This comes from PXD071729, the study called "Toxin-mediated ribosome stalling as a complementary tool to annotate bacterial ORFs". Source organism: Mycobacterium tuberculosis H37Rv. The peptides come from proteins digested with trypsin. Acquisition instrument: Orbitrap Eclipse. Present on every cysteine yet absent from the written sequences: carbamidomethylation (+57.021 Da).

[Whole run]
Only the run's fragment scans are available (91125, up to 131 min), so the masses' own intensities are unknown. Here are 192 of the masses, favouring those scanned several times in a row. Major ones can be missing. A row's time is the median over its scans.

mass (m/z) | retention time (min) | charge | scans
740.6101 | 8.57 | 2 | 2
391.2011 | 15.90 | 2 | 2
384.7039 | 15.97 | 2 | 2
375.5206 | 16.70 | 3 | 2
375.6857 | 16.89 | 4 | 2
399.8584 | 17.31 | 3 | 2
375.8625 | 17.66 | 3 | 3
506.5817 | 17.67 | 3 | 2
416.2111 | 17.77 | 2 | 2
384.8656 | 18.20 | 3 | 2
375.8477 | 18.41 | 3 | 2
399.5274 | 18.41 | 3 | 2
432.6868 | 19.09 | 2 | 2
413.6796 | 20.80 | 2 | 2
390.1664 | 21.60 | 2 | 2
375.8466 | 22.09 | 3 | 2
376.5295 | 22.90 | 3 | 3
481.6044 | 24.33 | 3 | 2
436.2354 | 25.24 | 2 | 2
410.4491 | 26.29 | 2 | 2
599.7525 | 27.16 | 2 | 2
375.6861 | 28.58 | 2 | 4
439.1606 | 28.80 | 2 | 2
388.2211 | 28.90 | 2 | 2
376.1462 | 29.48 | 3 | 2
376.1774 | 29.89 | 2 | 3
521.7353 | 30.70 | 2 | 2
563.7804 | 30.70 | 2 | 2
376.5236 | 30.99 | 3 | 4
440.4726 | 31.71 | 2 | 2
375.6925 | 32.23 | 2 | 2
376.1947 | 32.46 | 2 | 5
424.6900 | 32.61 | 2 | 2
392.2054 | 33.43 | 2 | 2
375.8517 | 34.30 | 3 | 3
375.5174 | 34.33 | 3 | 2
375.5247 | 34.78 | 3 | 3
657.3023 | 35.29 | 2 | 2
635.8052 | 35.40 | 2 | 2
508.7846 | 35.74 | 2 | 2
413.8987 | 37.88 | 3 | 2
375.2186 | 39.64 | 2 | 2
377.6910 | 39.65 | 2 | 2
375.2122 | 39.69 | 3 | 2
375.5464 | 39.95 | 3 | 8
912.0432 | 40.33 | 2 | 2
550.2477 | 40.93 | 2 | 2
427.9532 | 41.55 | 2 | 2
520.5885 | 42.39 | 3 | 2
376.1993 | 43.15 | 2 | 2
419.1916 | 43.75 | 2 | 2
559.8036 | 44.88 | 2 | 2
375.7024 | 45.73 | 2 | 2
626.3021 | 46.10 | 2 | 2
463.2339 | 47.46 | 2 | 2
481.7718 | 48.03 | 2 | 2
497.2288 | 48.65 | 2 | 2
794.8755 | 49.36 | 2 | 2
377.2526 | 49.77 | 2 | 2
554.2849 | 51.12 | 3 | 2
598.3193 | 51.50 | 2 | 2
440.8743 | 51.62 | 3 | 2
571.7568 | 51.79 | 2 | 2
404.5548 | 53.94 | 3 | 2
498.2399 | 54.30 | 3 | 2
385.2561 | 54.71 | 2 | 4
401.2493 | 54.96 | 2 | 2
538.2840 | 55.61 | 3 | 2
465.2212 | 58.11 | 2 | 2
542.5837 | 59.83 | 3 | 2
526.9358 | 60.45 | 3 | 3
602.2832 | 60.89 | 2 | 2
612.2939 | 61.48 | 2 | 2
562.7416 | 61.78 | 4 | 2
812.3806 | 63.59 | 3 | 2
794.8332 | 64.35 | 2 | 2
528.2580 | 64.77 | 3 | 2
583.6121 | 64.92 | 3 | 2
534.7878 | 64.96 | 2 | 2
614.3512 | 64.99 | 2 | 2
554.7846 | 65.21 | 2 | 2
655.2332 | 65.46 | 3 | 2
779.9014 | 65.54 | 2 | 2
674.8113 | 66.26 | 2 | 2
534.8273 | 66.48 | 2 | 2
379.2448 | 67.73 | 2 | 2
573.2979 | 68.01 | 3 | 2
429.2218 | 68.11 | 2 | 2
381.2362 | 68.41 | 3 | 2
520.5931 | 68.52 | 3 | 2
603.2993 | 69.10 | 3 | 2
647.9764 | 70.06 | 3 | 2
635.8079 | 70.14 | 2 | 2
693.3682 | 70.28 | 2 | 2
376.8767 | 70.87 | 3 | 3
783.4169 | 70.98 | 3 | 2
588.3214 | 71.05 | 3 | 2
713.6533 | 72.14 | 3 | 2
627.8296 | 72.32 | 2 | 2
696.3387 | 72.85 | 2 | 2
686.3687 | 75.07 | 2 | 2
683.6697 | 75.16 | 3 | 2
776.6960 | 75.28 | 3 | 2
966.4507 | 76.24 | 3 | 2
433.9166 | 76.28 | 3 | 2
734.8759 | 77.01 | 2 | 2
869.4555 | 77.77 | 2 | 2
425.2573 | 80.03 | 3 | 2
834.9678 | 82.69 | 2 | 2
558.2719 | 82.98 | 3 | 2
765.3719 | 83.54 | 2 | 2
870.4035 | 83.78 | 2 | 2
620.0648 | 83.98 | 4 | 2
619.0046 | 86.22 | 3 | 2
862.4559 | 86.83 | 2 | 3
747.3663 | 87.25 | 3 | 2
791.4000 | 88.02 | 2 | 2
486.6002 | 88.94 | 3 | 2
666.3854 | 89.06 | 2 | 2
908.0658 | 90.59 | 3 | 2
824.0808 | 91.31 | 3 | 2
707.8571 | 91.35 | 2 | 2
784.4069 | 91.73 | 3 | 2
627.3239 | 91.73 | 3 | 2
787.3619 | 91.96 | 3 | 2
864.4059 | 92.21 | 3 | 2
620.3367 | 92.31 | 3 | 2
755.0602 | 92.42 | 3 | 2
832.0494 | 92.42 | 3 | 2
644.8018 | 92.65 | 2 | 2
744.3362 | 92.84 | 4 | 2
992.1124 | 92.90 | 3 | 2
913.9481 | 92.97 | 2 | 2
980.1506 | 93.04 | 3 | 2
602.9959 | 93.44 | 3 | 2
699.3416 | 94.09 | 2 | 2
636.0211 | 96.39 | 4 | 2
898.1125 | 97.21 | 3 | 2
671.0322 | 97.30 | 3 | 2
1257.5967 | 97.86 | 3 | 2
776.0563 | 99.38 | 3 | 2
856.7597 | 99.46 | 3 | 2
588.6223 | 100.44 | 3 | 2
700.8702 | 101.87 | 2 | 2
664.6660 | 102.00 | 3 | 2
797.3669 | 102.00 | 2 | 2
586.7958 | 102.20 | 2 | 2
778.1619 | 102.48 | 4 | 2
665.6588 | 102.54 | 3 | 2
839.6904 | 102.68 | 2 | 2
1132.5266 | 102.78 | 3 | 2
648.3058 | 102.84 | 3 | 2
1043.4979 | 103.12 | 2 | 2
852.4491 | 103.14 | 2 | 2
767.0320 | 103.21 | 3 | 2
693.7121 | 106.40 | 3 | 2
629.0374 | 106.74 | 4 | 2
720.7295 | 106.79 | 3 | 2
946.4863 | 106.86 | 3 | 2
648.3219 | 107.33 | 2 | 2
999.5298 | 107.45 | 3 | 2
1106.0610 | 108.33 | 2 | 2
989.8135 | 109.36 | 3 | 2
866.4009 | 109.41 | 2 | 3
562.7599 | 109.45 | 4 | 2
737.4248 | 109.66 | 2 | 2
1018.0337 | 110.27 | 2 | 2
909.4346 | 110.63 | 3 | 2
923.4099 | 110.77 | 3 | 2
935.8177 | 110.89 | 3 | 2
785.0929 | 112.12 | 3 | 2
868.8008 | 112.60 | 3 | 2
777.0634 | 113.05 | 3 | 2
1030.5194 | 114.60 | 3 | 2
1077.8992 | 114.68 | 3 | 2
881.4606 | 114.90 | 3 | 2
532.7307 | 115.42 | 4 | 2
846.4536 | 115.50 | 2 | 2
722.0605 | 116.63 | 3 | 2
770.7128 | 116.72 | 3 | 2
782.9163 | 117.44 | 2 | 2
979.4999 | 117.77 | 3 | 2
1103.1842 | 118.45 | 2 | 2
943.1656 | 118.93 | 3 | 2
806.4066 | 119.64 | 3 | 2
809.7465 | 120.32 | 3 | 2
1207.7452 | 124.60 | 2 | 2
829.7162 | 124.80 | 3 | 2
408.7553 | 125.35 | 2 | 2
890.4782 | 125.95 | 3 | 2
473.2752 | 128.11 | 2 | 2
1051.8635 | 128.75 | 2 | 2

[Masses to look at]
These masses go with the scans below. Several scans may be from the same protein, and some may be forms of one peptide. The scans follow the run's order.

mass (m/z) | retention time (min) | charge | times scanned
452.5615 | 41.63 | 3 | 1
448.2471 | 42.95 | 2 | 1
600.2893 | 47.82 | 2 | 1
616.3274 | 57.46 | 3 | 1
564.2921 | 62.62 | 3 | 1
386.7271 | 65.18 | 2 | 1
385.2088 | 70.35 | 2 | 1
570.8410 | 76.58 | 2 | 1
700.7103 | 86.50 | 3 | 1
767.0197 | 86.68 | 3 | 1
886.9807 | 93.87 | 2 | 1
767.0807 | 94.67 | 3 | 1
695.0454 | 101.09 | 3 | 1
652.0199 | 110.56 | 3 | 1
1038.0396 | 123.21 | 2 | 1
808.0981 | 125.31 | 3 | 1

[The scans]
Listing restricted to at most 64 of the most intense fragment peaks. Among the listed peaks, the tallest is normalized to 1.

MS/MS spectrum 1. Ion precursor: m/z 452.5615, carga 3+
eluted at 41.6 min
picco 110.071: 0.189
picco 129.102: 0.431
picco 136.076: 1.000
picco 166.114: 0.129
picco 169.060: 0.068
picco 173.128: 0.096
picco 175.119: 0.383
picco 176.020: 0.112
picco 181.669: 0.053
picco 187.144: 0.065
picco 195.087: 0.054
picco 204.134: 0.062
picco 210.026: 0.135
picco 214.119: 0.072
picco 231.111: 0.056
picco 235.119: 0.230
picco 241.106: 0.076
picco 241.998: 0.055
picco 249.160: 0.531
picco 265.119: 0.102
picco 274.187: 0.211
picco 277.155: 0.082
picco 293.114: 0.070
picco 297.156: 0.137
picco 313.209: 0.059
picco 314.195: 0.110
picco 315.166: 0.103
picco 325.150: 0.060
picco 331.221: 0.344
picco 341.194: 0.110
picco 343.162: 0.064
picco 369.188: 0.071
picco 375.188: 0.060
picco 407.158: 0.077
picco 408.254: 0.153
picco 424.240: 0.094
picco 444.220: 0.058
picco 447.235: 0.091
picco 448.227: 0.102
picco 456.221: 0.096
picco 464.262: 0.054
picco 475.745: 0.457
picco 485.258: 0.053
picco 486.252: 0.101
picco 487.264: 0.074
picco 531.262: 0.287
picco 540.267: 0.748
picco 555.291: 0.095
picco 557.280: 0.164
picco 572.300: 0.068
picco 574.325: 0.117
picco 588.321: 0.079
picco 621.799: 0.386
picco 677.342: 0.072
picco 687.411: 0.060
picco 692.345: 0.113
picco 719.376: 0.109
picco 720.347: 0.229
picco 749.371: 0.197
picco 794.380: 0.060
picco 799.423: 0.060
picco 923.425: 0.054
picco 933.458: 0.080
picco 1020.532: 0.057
Plausible peptides:
  LYEGGVYAGDRR	99%
Fragment annotation: 136.076: Imm-Y, 540.267: y10++, 249.160: a2+, 475.745: y9++, 621.799: y11++, 175.119: y1+, 331.221: y2+, 531.262: y10-H2O++, 720.347: y6-NH3+, 557.280: y5-NH3+, 166.114: y2++, 314.195: y2-NH3+, 265.119: internal-YE-CO, 447.235: y8++, 277.155: b2+, 933.458: y9-NH3+, 407.158: internal-YEGG, 214.119: internal-GGV, 369.188: y6++, 293.114: internal-YE, 343.162: internal-EGGV, 313.209: y2-H2O+, 485.258: y4-H2O+
Further peaks fit a co-eluting peptide: TKPHVNIGTIGHVDHGK (4+, m/z 453.25): 204.134: y2+, 341.194: y3+, 456.221: y4+, 464.262: b4+, 555.291: y5+, 692.345: y6+, 749.371: y7+

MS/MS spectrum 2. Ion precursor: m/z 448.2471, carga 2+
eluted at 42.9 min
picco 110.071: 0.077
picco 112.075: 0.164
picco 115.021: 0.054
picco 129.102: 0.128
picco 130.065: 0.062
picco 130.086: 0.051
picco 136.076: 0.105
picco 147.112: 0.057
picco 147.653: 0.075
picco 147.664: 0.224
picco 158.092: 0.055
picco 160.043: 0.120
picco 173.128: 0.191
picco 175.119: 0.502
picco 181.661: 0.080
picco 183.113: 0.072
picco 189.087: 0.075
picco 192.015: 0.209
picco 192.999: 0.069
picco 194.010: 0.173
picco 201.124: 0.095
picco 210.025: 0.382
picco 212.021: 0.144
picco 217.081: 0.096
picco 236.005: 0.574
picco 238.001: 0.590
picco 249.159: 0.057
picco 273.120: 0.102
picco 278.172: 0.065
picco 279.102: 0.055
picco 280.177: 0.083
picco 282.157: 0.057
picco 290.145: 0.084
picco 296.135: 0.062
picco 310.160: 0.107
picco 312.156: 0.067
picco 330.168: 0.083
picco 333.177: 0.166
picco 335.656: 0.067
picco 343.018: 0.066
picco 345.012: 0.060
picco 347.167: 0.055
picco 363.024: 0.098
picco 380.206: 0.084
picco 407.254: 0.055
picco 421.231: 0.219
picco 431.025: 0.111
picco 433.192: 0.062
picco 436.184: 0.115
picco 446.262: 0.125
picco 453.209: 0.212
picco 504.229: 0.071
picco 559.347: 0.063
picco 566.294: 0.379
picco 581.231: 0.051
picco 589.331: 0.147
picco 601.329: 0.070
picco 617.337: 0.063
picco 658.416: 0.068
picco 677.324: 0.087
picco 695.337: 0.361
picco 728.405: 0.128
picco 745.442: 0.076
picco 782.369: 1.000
Plausible peptides:
  RHAAIGDR	35%
  anything else	65%
Fragment annotation: 175.119: y1+, 589.331: b6-NH3+, 273.120: y2-NH3+, 290.145: y2+, 110.071: Imm-H, 158.092: y1-NH3+, 347.167: y3+
Further peaks fit a co-eluting peptide: GHTHAPSVLIGEK (3+, m/z 449.25): 147.112: y1+, 296.135: b3+, 333.177: y3+, 433.192: b4+, 446.262: y4+, 504.229: b5+, 559.347: y5+, 658.416: y6+, 745.442: y7+

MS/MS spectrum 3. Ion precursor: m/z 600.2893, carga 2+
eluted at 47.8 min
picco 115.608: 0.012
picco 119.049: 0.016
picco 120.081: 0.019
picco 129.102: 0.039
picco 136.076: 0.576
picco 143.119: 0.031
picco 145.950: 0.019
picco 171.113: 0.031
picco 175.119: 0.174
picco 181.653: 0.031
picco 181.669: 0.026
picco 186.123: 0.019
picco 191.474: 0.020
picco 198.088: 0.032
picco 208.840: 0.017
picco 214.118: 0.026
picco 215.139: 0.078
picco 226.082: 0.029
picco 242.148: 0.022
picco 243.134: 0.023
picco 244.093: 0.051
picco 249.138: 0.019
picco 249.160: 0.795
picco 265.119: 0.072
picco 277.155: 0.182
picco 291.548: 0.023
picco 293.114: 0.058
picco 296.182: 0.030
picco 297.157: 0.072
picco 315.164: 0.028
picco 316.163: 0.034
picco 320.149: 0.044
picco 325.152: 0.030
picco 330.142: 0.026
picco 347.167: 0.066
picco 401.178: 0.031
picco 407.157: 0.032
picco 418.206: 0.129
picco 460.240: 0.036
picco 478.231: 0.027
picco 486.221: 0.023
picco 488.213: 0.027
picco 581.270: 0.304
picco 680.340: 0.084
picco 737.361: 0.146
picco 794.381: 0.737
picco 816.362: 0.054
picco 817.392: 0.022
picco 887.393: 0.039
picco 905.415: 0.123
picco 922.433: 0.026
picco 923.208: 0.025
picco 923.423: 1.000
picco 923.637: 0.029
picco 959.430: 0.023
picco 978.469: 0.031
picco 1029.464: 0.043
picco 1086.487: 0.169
Plausible peptides:
  LYEGGVYAGDR	99%
Fragment annotation: 923.423: y9+, 249.160: a2+, 794.381: y8+, 136.076: Imm-Y, 581.270: y5+, 277.155: b2+, 175.119: y1+, 1086.487: y10+, 737.361: y7+, 418.206: y4+, 905.415: y9-H2O+, 680.340: y6+, 265.119: internal-YE-CO, 347.167: y3+, 293.114: internal-YE, 244.093: internal-EGG, 407.157: internal-YEGG, 401.178: y4-NH3+, 226.082: internal-EGG-H2O, 330.142: y3-NH3+, 214.118: internal-GGV

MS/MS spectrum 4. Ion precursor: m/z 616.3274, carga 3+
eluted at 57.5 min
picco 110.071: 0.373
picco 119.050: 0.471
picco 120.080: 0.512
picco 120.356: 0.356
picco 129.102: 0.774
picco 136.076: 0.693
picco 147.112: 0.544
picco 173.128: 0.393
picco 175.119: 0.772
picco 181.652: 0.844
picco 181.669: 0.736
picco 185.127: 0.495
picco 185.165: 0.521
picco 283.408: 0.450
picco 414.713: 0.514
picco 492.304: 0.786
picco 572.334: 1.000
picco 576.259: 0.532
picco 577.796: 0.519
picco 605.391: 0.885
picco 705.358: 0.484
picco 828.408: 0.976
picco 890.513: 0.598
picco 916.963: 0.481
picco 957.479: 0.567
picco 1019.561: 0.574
Plausible peptides:
  RHVVIVADEPSGPDDLK	90%
Fragment annotation: 828.408: y8+, 605.391: b5+, 492.304: b4+, 129.102: y1-H2O+, 890.513: b8+, 1019.561: b9+, 147.112: y1+, 414.713: y8++, 110.071: Imm-H

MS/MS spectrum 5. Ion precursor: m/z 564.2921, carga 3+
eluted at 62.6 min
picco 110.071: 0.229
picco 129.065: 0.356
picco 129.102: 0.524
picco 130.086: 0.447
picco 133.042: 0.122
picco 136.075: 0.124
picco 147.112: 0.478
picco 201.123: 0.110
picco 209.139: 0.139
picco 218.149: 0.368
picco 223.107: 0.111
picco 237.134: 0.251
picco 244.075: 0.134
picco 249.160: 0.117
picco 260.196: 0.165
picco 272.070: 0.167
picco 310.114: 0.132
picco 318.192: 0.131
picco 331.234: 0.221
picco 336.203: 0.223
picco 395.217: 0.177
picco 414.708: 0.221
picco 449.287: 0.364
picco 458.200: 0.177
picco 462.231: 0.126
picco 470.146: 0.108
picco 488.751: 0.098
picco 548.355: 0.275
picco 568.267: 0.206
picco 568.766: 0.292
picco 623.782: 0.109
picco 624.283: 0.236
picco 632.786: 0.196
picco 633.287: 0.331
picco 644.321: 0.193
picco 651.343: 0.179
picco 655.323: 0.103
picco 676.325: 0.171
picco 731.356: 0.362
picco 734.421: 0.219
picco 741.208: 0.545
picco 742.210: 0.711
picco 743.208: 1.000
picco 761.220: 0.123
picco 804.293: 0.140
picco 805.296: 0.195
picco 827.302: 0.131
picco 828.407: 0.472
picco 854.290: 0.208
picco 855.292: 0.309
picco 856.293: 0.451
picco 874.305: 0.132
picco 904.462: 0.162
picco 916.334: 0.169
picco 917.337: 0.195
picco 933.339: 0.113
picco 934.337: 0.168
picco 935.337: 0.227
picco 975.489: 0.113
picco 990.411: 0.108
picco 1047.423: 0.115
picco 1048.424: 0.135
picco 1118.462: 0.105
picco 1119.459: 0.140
Relative to scan 4, this peptide measures about 156.11 Da lighter. Recurring here: that scan's y1+, y8+ and y8++. Shifted by that mass: scan 4's b4+ to 336.203 (b3+ here), b5+ to 449.287 (b4+ here), b8+ to 734.421 (b7+ here).
Plausible peptides:
  HVVIVADEPSGPDDLK	99%
Fragment annotation: 129.102: y1-H2O+, 147.112: y1+, 828.407: y8+, 130.086: y1-NH3+, 449.287: b4+, 731.356: y7+, 548.355: b5+, 237.134: b2+, 110.071: Imm-H, 336.203: b3+, 414.708: y8++, 734.421: b7+, 644.321: y6+, 260.196: y2+, 209.139: a2+, 318.192: b3-H2O+

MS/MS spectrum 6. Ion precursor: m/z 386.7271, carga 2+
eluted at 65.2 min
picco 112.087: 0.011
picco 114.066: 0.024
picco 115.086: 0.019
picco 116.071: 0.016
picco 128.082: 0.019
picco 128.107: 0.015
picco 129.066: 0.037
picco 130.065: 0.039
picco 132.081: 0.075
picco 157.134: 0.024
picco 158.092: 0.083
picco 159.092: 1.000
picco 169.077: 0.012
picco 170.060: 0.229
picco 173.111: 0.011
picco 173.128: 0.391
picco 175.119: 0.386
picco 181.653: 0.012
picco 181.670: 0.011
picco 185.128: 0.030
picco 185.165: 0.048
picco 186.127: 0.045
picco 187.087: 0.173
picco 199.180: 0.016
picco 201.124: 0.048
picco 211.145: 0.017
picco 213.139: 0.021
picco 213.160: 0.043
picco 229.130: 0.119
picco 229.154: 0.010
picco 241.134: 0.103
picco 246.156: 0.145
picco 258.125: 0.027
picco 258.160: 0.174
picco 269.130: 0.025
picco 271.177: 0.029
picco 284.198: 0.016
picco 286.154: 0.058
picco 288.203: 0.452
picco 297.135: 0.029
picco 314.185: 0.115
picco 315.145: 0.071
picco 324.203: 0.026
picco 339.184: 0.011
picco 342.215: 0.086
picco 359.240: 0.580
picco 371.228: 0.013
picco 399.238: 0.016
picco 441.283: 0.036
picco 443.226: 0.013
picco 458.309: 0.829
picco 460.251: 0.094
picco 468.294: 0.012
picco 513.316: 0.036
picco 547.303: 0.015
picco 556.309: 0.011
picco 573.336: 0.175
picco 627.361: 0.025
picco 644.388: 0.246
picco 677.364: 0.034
Plausible peptides:
  GAWVLAR	99%
Fragment annotation: 159.092: Imm-W, 458.309: y4+, 359.240: y3+, 175.119: y1+, 644.388: y5+, 258.160: internal-WV-CO, 246.156: y2+, 229.130: y2-NH3+, 314.185: y5-NH3++, 342.215: y3-NH3+, 158.092: y1-NH3+, 315.145: b3+, 286.154: internal-WV, 185.165: internal-VL-CO, 213.160: internal-VL, 129.066: b2+, 441.283: y4-NH3+, 185.128: internal-LA, 297.135: b3-H2O+, 258.125: internal-AW, 627.361: y5-NH3+, 157.134: internal-LA-CO, 399.238: internal-WVL, 284.198: internal-VLA, 112.087: Imm-R-NH3

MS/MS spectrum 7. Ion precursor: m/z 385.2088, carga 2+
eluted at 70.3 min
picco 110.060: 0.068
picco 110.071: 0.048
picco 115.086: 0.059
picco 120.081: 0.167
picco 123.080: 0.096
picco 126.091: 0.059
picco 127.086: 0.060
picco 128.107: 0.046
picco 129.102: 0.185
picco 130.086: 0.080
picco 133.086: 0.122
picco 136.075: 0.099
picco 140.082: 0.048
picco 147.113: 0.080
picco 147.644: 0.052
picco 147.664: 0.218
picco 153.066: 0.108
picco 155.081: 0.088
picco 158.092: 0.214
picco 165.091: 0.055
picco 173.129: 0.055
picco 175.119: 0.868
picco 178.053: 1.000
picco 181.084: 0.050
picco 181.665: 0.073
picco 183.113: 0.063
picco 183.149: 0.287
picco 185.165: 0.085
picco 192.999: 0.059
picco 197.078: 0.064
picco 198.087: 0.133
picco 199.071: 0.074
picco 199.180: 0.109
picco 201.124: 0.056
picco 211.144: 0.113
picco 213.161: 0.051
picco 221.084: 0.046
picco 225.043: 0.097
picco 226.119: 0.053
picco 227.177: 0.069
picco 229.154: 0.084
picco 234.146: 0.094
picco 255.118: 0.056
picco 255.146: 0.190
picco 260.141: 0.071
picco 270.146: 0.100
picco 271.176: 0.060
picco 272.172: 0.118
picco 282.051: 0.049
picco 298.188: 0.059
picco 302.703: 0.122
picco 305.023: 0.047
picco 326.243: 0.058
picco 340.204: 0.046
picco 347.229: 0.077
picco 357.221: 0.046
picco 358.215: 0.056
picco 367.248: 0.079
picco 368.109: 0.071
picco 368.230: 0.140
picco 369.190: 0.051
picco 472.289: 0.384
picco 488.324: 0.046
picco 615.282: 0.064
Plausible peptides: none found

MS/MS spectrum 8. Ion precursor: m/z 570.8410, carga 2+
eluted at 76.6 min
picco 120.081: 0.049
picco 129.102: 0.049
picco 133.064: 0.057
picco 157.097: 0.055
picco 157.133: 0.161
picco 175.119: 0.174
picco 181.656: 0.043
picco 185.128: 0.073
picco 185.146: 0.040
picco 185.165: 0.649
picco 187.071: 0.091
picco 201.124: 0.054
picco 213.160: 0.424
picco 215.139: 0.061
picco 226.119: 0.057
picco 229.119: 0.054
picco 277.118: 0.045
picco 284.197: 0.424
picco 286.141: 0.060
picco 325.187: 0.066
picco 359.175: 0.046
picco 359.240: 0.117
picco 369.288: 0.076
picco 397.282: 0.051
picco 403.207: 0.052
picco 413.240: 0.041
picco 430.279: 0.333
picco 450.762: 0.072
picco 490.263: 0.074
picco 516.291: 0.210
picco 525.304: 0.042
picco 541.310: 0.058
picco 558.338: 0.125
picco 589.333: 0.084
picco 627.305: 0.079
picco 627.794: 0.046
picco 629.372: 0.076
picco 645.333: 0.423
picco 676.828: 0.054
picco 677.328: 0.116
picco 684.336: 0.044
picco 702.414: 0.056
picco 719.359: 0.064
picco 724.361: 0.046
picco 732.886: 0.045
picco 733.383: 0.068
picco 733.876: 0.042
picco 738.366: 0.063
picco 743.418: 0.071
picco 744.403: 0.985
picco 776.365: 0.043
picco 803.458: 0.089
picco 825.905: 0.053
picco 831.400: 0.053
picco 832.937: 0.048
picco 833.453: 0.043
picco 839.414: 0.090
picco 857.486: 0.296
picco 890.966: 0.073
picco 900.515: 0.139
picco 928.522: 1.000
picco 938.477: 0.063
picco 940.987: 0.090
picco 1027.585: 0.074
Plausible peptides:
  LVAIVELNNR	99%
Fragment annotation: 928.522: y8+, 744.403: y6+, 185.165: a2+, 213.160: b2+, 284.197: b3+, 645.333: y5+, 857.486: y7+, 516.291: y4+, 175.119: y1+, 157.133: internal-AI-CO, 369.288: a4+, 1027.585: y9+, 185.128: internal-AI, 201.124: internal-VE-CO, 229.119: internal-VE, 403.207: y3+, 397.282: b4+, 413.240: internal-AIVE

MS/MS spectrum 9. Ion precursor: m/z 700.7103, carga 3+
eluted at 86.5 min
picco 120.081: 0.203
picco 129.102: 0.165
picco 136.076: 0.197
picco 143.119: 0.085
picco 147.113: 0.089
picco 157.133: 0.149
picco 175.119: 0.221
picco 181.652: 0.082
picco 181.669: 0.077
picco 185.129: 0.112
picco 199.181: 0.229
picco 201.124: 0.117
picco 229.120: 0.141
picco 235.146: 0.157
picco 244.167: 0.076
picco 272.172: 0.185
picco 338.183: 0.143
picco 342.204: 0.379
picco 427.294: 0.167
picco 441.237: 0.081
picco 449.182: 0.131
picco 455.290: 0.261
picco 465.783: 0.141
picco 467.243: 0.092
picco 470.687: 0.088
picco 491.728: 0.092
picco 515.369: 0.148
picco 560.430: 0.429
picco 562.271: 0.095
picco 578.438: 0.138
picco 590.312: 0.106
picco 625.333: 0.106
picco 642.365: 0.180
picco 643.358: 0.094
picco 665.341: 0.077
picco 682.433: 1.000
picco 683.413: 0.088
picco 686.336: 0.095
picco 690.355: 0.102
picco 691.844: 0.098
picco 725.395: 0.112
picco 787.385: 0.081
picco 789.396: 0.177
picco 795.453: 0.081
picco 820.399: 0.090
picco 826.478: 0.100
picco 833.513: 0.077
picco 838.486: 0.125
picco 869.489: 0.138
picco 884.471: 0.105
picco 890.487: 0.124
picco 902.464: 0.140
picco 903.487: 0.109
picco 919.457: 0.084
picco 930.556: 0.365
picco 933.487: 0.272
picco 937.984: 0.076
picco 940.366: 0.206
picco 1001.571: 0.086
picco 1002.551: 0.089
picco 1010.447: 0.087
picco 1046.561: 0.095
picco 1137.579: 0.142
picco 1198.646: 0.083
Plausible peptides:
  DAKPNVVLTTSAIM(+15.99)GDVVPR as its M+1 isotope	80%
  anything else	20%
Fragment annotation: 175.119: y1+, 272.172: y2+, 642.365: y6+, 789.396: y7+, 838.486: y8-CH4SO+, 725.395: y7-CH4SO+, 625.333: b6+, 884.471: y8-H2O+, 1198.646: y12-CH4SO+

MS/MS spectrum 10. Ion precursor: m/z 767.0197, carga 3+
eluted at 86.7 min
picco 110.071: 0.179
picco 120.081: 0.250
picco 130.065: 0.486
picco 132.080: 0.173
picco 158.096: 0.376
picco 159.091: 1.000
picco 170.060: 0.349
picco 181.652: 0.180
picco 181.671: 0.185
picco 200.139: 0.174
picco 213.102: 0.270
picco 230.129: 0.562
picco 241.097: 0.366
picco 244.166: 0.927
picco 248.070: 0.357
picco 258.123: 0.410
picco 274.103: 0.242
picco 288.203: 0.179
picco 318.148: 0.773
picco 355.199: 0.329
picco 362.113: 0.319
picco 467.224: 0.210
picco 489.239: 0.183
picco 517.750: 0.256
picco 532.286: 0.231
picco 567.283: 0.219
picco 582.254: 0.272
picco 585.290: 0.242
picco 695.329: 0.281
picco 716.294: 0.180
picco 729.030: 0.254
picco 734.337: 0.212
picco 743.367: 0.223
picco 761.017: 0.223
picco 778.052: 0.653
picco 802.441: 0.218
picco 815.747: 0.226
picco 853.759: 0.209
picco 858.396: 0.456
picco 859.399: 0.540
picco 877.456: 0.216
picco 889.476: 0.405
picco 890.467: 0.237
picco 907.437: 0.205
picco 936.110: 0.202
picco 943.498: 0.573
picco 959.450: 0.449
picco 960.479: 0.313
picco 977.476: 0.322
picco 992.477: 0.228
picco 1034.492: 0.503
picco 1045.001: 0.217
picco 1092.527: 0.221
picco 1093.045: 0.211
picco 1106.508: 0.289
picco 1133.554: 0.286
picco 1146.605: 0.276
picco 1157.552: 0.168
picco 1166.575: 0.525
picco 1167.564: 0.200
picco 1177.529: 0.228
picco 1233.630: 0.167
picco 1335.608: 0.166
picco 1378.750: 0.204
Plausible peptides:
  QCVNLHPDGTAFTYIDYER	90%
Fragment annotation: 859.399: b15++, 858.396: y6+, 959.450: y7+, 1106.508: y8+, 695.329: y5+, 582.254: y4+, 120.081: Imm-F, 1177.529: y9+, 761.017: prec-H2O+++, 734.337: b6-H2O+, 467.224: y3+, 110.071: Imm-H, 1335.608: y11+

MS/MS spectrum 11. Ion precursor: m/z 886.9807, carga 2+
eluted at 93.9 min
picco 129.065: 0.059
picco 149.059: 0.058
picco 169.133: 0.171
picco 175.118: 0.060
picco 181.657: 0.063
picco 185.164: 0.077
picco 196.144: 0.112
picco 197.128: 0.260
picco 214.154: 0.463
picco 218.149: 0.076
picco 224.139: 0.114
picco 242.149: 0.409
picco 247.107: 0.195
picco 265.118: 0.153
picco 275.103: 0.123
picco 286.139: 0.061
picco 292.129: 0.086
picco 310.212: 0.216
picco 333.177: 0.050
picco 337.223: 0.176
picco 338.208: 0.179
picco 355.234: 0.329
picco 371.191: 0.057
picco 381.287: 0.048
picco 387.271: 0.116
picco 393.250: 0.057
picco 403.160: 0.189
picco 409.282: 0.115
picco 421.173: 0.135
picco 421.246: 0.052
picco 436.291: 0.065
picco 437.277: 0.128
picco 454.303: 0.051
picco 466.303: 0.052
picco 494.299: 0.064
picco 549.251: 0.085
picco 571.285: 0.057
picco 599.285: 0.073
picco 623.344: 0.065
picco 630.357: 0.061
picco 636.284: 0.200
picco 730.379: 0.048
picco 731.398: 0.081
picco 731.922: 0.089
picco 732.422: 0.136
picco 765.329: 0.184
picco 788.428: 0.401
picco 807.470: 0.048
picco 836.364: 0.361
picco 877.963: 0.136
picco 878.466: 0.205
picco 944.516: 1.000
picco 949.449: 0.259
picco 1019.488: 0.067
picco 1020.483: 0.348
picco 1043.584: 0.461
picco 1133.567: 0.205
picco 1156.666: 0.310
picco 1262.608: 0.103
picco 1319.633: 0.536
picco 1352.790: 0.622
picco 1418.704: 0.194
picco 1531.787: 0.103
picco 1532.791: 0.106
Plausible peptides:
  EYQPVLVGVGTGADVLR	99%
Fragment annotation: 944.516: y10+, 1352.790: y14+, 1043.584: y11+, 788.428: y8+, 1156.666: y12+, 310.212: internal-PVL, 878.466: prec-NH3++, 403.160: b3-H2O+, 265.118: a2+, 732.422: y15-NH3++, 421.173: b3+, 275.103: b2-H2O+, 387.271: y3+, 409.282: internal-PVLV, 731.922: y15-H2O++, 731.398: y7+, 599.285: b5-H2O+, 630.357: y6+, 286.139: internal-ADV, 175.118: y1+, 466.303: internal-PVLVG, 730.379: b6+

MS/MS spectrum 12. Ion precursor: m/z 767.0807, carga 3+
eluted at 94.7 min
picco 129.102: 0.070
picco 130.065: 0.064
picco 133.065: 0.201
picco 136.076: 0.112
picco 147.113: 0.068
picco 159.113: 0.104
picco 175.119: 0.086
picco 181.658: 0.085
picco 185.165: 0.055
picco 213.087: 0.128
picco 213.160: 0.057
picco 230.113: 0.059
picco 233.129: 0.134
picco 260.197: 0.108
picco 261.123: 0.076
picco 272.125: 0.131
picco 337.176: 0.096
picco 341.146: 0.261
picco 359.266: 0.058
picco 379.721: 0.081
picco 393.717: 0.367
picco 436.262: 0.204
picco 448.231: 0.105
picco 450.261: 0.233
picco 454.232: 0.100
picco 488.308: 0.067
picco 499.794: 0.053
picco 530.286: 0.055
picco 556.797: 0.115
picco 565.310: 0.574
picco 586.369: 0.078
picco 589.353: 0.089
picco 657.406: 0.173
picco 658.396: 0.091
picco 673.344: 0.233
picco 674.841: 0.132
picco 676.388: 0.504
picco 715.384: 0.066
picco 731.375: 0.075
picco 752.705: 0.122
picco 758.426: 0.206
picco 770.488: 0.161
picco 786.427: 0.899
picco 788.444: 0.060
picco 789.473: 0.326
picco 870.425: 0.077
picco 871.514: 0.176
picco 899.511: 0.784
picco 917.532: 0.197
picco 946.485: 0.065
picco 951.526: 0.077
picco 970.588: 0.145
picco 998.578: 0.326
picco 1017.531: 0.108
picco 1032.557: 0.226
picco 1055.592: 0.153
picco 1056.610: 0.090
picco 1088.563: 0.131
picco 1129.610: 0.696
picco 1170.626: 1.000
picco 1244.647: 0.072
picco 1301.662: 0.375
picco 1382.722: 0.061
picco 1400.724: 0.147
Plausible peptides:
  AGYRPQLIVGDPDQISTEVLK	99%
Fragment annotation: 1170.626: b11+, 786.427: b7+, 899.511: b8+, 1129.610: y10+, 565.310: y10++, 676.388: y6+, 1301.662: y12+, 393.717: b7++, 998.578: b9+, 789.473: y7+, 341.146: internal-PDQ, 450.261: b8++, 673.344: b6+, 1032.557: y9+, 758.426: a7+, 917.532: y8+, 871.514: a8+, 1055.592: b10+, 1400.724: y13+, 970.588: a9+, 272.125: internal-VGD, 213.087: internal-DP, 556.797: y10-NH3++, 136.076: Imm-Y, 260.197: y2+, 448.231: b4+, 454.232: internal-PDQI, 337.176: b6++, 589.353: y5+, 1244.647: y11+, 129.102: y1-H2O+, 147.113: y1+, 488.308: y4+, 359.266: y3+, 213.160: internal-IV, 185.165: internal-IV-CO, 499.794: b9++

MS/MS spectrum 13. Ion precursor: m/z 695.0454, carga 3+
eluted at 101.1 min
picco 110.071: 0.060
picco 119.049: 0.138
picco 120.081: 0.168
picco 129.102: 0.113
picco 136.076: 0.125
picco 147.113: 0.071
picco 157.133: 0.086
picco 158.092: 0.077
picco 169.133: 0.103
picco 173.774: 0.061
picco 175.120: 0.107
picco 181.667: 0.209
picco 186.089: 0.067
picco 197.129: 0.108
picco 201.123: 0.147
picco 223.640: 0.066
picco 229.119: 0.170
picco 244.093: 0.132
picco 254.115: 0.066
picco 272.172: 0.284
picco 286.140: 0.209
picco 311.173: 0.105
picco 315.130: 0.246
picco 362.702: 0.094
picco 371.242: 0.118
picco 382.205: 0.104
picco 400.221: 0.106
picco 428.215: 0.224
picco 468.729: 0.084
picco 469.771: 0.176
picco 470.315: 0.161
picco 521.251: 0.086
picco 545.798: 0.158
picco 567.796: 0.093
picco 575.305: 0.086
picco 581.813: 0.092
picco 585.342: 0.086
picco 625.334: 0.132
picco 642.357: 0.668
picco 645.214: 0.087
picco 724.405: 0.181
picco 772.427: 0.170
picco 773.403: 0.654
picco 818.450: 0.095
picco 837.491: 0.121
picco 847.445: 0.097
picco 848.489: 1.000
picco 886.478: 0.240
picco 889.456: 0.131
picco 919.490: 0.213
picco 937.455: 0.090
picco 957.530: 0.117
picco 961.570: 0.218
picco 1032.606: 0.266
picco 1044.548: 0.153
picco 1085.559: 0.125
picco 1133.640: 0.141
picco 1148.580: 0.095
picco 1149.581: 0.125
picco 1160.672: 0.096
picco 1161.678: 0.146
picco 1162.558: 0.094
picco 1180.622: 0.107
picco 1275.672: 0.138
Plausible peptides:
  DAKPNVVLTTSAIMGDVVPR	99%
Fragment annotation: 642.357: y6+, 773.403: y7+, 272.172: y2+, 886.478: y8+, 724.405: b7+, 469.771: b9++, 470.315: y4+, 1044.548: y10+, 625.334: b6+, 837.491: b8+, 371.242: y3+, 957.530: y9+, 175.120: y1+, 1180.622: b12-NH3+, 311.173: internal-PNV, 362.702: b7++, 585.342: y5+, 158.092: y1-NH3+

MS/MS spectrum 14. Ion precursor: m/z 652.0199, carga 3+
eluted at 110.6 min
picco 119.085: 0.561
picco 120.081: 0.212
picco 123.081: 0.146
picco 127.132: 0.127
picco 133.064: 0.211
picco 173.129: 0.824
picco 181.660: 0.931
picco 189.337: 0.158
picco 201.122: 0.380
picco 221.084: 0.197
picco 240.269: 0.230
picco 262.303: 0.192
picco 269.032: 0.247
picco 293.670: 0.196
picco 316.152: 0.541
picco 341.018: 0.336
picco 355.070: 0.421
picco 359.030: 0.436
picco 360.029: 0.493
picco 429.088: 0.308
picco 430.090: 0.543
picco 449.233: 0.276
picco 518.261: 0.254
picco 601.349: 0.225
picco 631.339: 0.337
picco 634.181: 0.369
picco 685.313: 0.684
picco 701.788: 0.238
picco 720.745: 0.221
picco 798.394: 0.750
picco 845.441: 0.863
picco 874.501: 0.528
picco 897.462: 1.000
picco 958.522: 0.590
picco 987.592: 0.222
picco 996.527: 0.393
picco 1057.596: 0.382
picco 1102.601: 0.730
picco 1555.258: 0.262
Plausible peptides:
  RVCPGDIVVLDVLDLDR	90%
Fragment annotation: 897.462: b8+, 845.441: y7+, 798.394: b7+, 685.313: b6+, 958.522: y8+, 996.527: b9+, 1057.596: y9+, 631.339: y5+, 449.233: b8++, 518.261: y4+, 120.081: b2-NH3++

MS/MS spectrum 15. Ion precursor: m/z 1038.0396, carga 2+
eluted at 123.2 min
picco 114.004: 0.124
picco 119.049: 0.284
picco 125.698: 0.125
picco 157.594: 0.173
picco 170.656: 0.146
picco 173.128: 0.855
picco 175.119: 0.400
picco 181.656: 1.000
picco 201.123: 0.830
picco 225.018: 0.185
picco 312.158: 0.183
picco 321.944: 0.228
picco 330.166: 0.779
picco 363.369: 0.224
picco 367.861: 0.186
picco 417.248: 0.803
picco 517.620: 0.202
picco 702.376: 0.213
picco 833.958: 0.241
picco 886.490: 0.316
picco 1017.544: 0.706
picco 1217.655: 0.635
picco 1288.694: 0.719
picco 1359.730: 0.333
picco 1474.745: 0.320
Plausible peptides:
  TVEVTADAASIMAIVADIER	99%
Fragment annotation: 173.128: a2+, 201.123: b2+, 417.248: y3+, 330.166: b3+, 1288.694: y12+, 1017.544: y9+, 1217.655: y11+, 175.119: y1+, 1359.730: y13+, 1474.745: y14+, 886.490: y8+, 702.376: y6+, 312.158: b3-H2O+

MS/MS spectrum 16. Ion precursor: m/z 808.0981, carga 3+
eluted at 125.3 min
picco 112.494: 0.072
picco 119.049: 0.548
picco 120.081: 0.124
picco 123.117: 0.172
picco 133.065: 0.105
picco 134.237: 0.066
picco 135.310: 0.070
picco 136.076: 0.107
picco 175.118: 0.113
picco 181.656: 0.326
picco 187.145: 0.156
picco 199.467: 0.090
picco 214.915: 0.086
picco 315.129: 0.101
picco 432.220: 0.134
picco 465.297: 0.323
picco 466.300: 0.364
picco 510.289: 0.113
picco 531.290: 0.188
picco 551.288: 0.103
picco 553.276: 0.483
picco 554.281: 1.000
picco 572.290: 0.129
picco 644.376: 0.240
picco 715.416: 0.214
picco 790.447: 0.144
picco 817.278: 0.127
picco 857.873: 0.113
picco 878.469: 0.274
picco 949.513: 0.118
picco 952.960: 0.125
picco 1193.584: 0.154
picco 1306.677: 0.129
Plausible peptides: unassigned
Seems to contain ions of: TIDQALGGVLFIDEAYALVQER (3+, m/z 807.76): 175.118: y1+, 432.220: y3+, 531.290: y4+, 644.376: y5+, 878.469: y7+, 949.513: y8+, 1193.584: y10+

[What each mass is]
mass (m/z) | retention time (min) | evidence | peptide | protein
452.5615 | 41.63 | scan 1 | LYEGGVYAGDRR | SteA-like C-terminal domain-containing protein (O33198)
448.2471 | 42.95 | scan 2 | RHAAIGDR (only a guess) | fadD23, if the peptide is right
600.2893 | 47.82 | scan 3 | LYEGGVYAGDR | SteA-like C-terminal domain-containing protein (O33198)
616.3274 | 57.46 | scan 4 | RHVVIVADEPSGPDDLK | SteA-like C-terminal domain-containing protein (O33198)
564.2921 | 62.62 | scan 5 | HVVIVADEPSGPDDLK | SteA-like C-terminal domain-containing protein (O33198)
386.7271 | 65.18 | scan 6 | GAWVLAR | TB18.5
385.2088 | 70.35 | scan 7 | unassigned | -
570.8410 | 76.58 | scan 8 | LVAIVELNNR | fadD23
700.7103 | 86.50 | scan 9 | DAKPNVVLTTSAIM(+15.99)GDVVPR as its M+1 isotope (uncertain) | fadD23, if the peptide is right
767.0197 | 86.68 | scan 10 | QCVNLHPDGTAFTYIDYER | fadD23
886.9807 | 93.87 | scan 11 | EYQPVLVGVGTGADVLR | SteA-like C-terminal domain-containing protein (O33198)
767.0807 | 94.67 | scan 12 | AGYRPQLIVGDPDQISTEVLK | SteA-like C-terminal domain-containing protein (O33198)
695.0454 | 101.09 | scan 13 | DAKPNVVLTTSAIMGDVVPR | fadD23
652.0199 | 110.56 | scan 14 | RVCPGDIVVLDVLDLDR | SteA-like C-terminal domain-containing protein (O33198)
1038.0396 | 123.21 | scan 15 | TVEVTADAASIMAIVADIER | TB18.5
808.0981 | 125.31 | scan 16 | unassigned | -

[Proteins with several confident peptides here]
- Scans 1, 3, 4, 5, 11, 12 and 14: 7 peptides of SteA-like C-terminal domain-containing protein (Rv1697, O33198). These scans cover residues 32-48, 108-119, 180-196, 204-220 and 222-242 of its 393 residues.
- Scans 6 and 15: 2 peptides of Conserved protein TB18.5 (TB18.5, L7N657). These scans cover residues 22-41 and 51-57 of its 161 residues.
- Scans 8, 10 and 13: 3 peptides of Long-chain-fatty-acid--AMP ligase FadD23 (fadD23, P9WQ47). These scans cover residues 12-30, 110-129 and 502-511 of its 584 residues. Scans 2 and 9 may belong here too.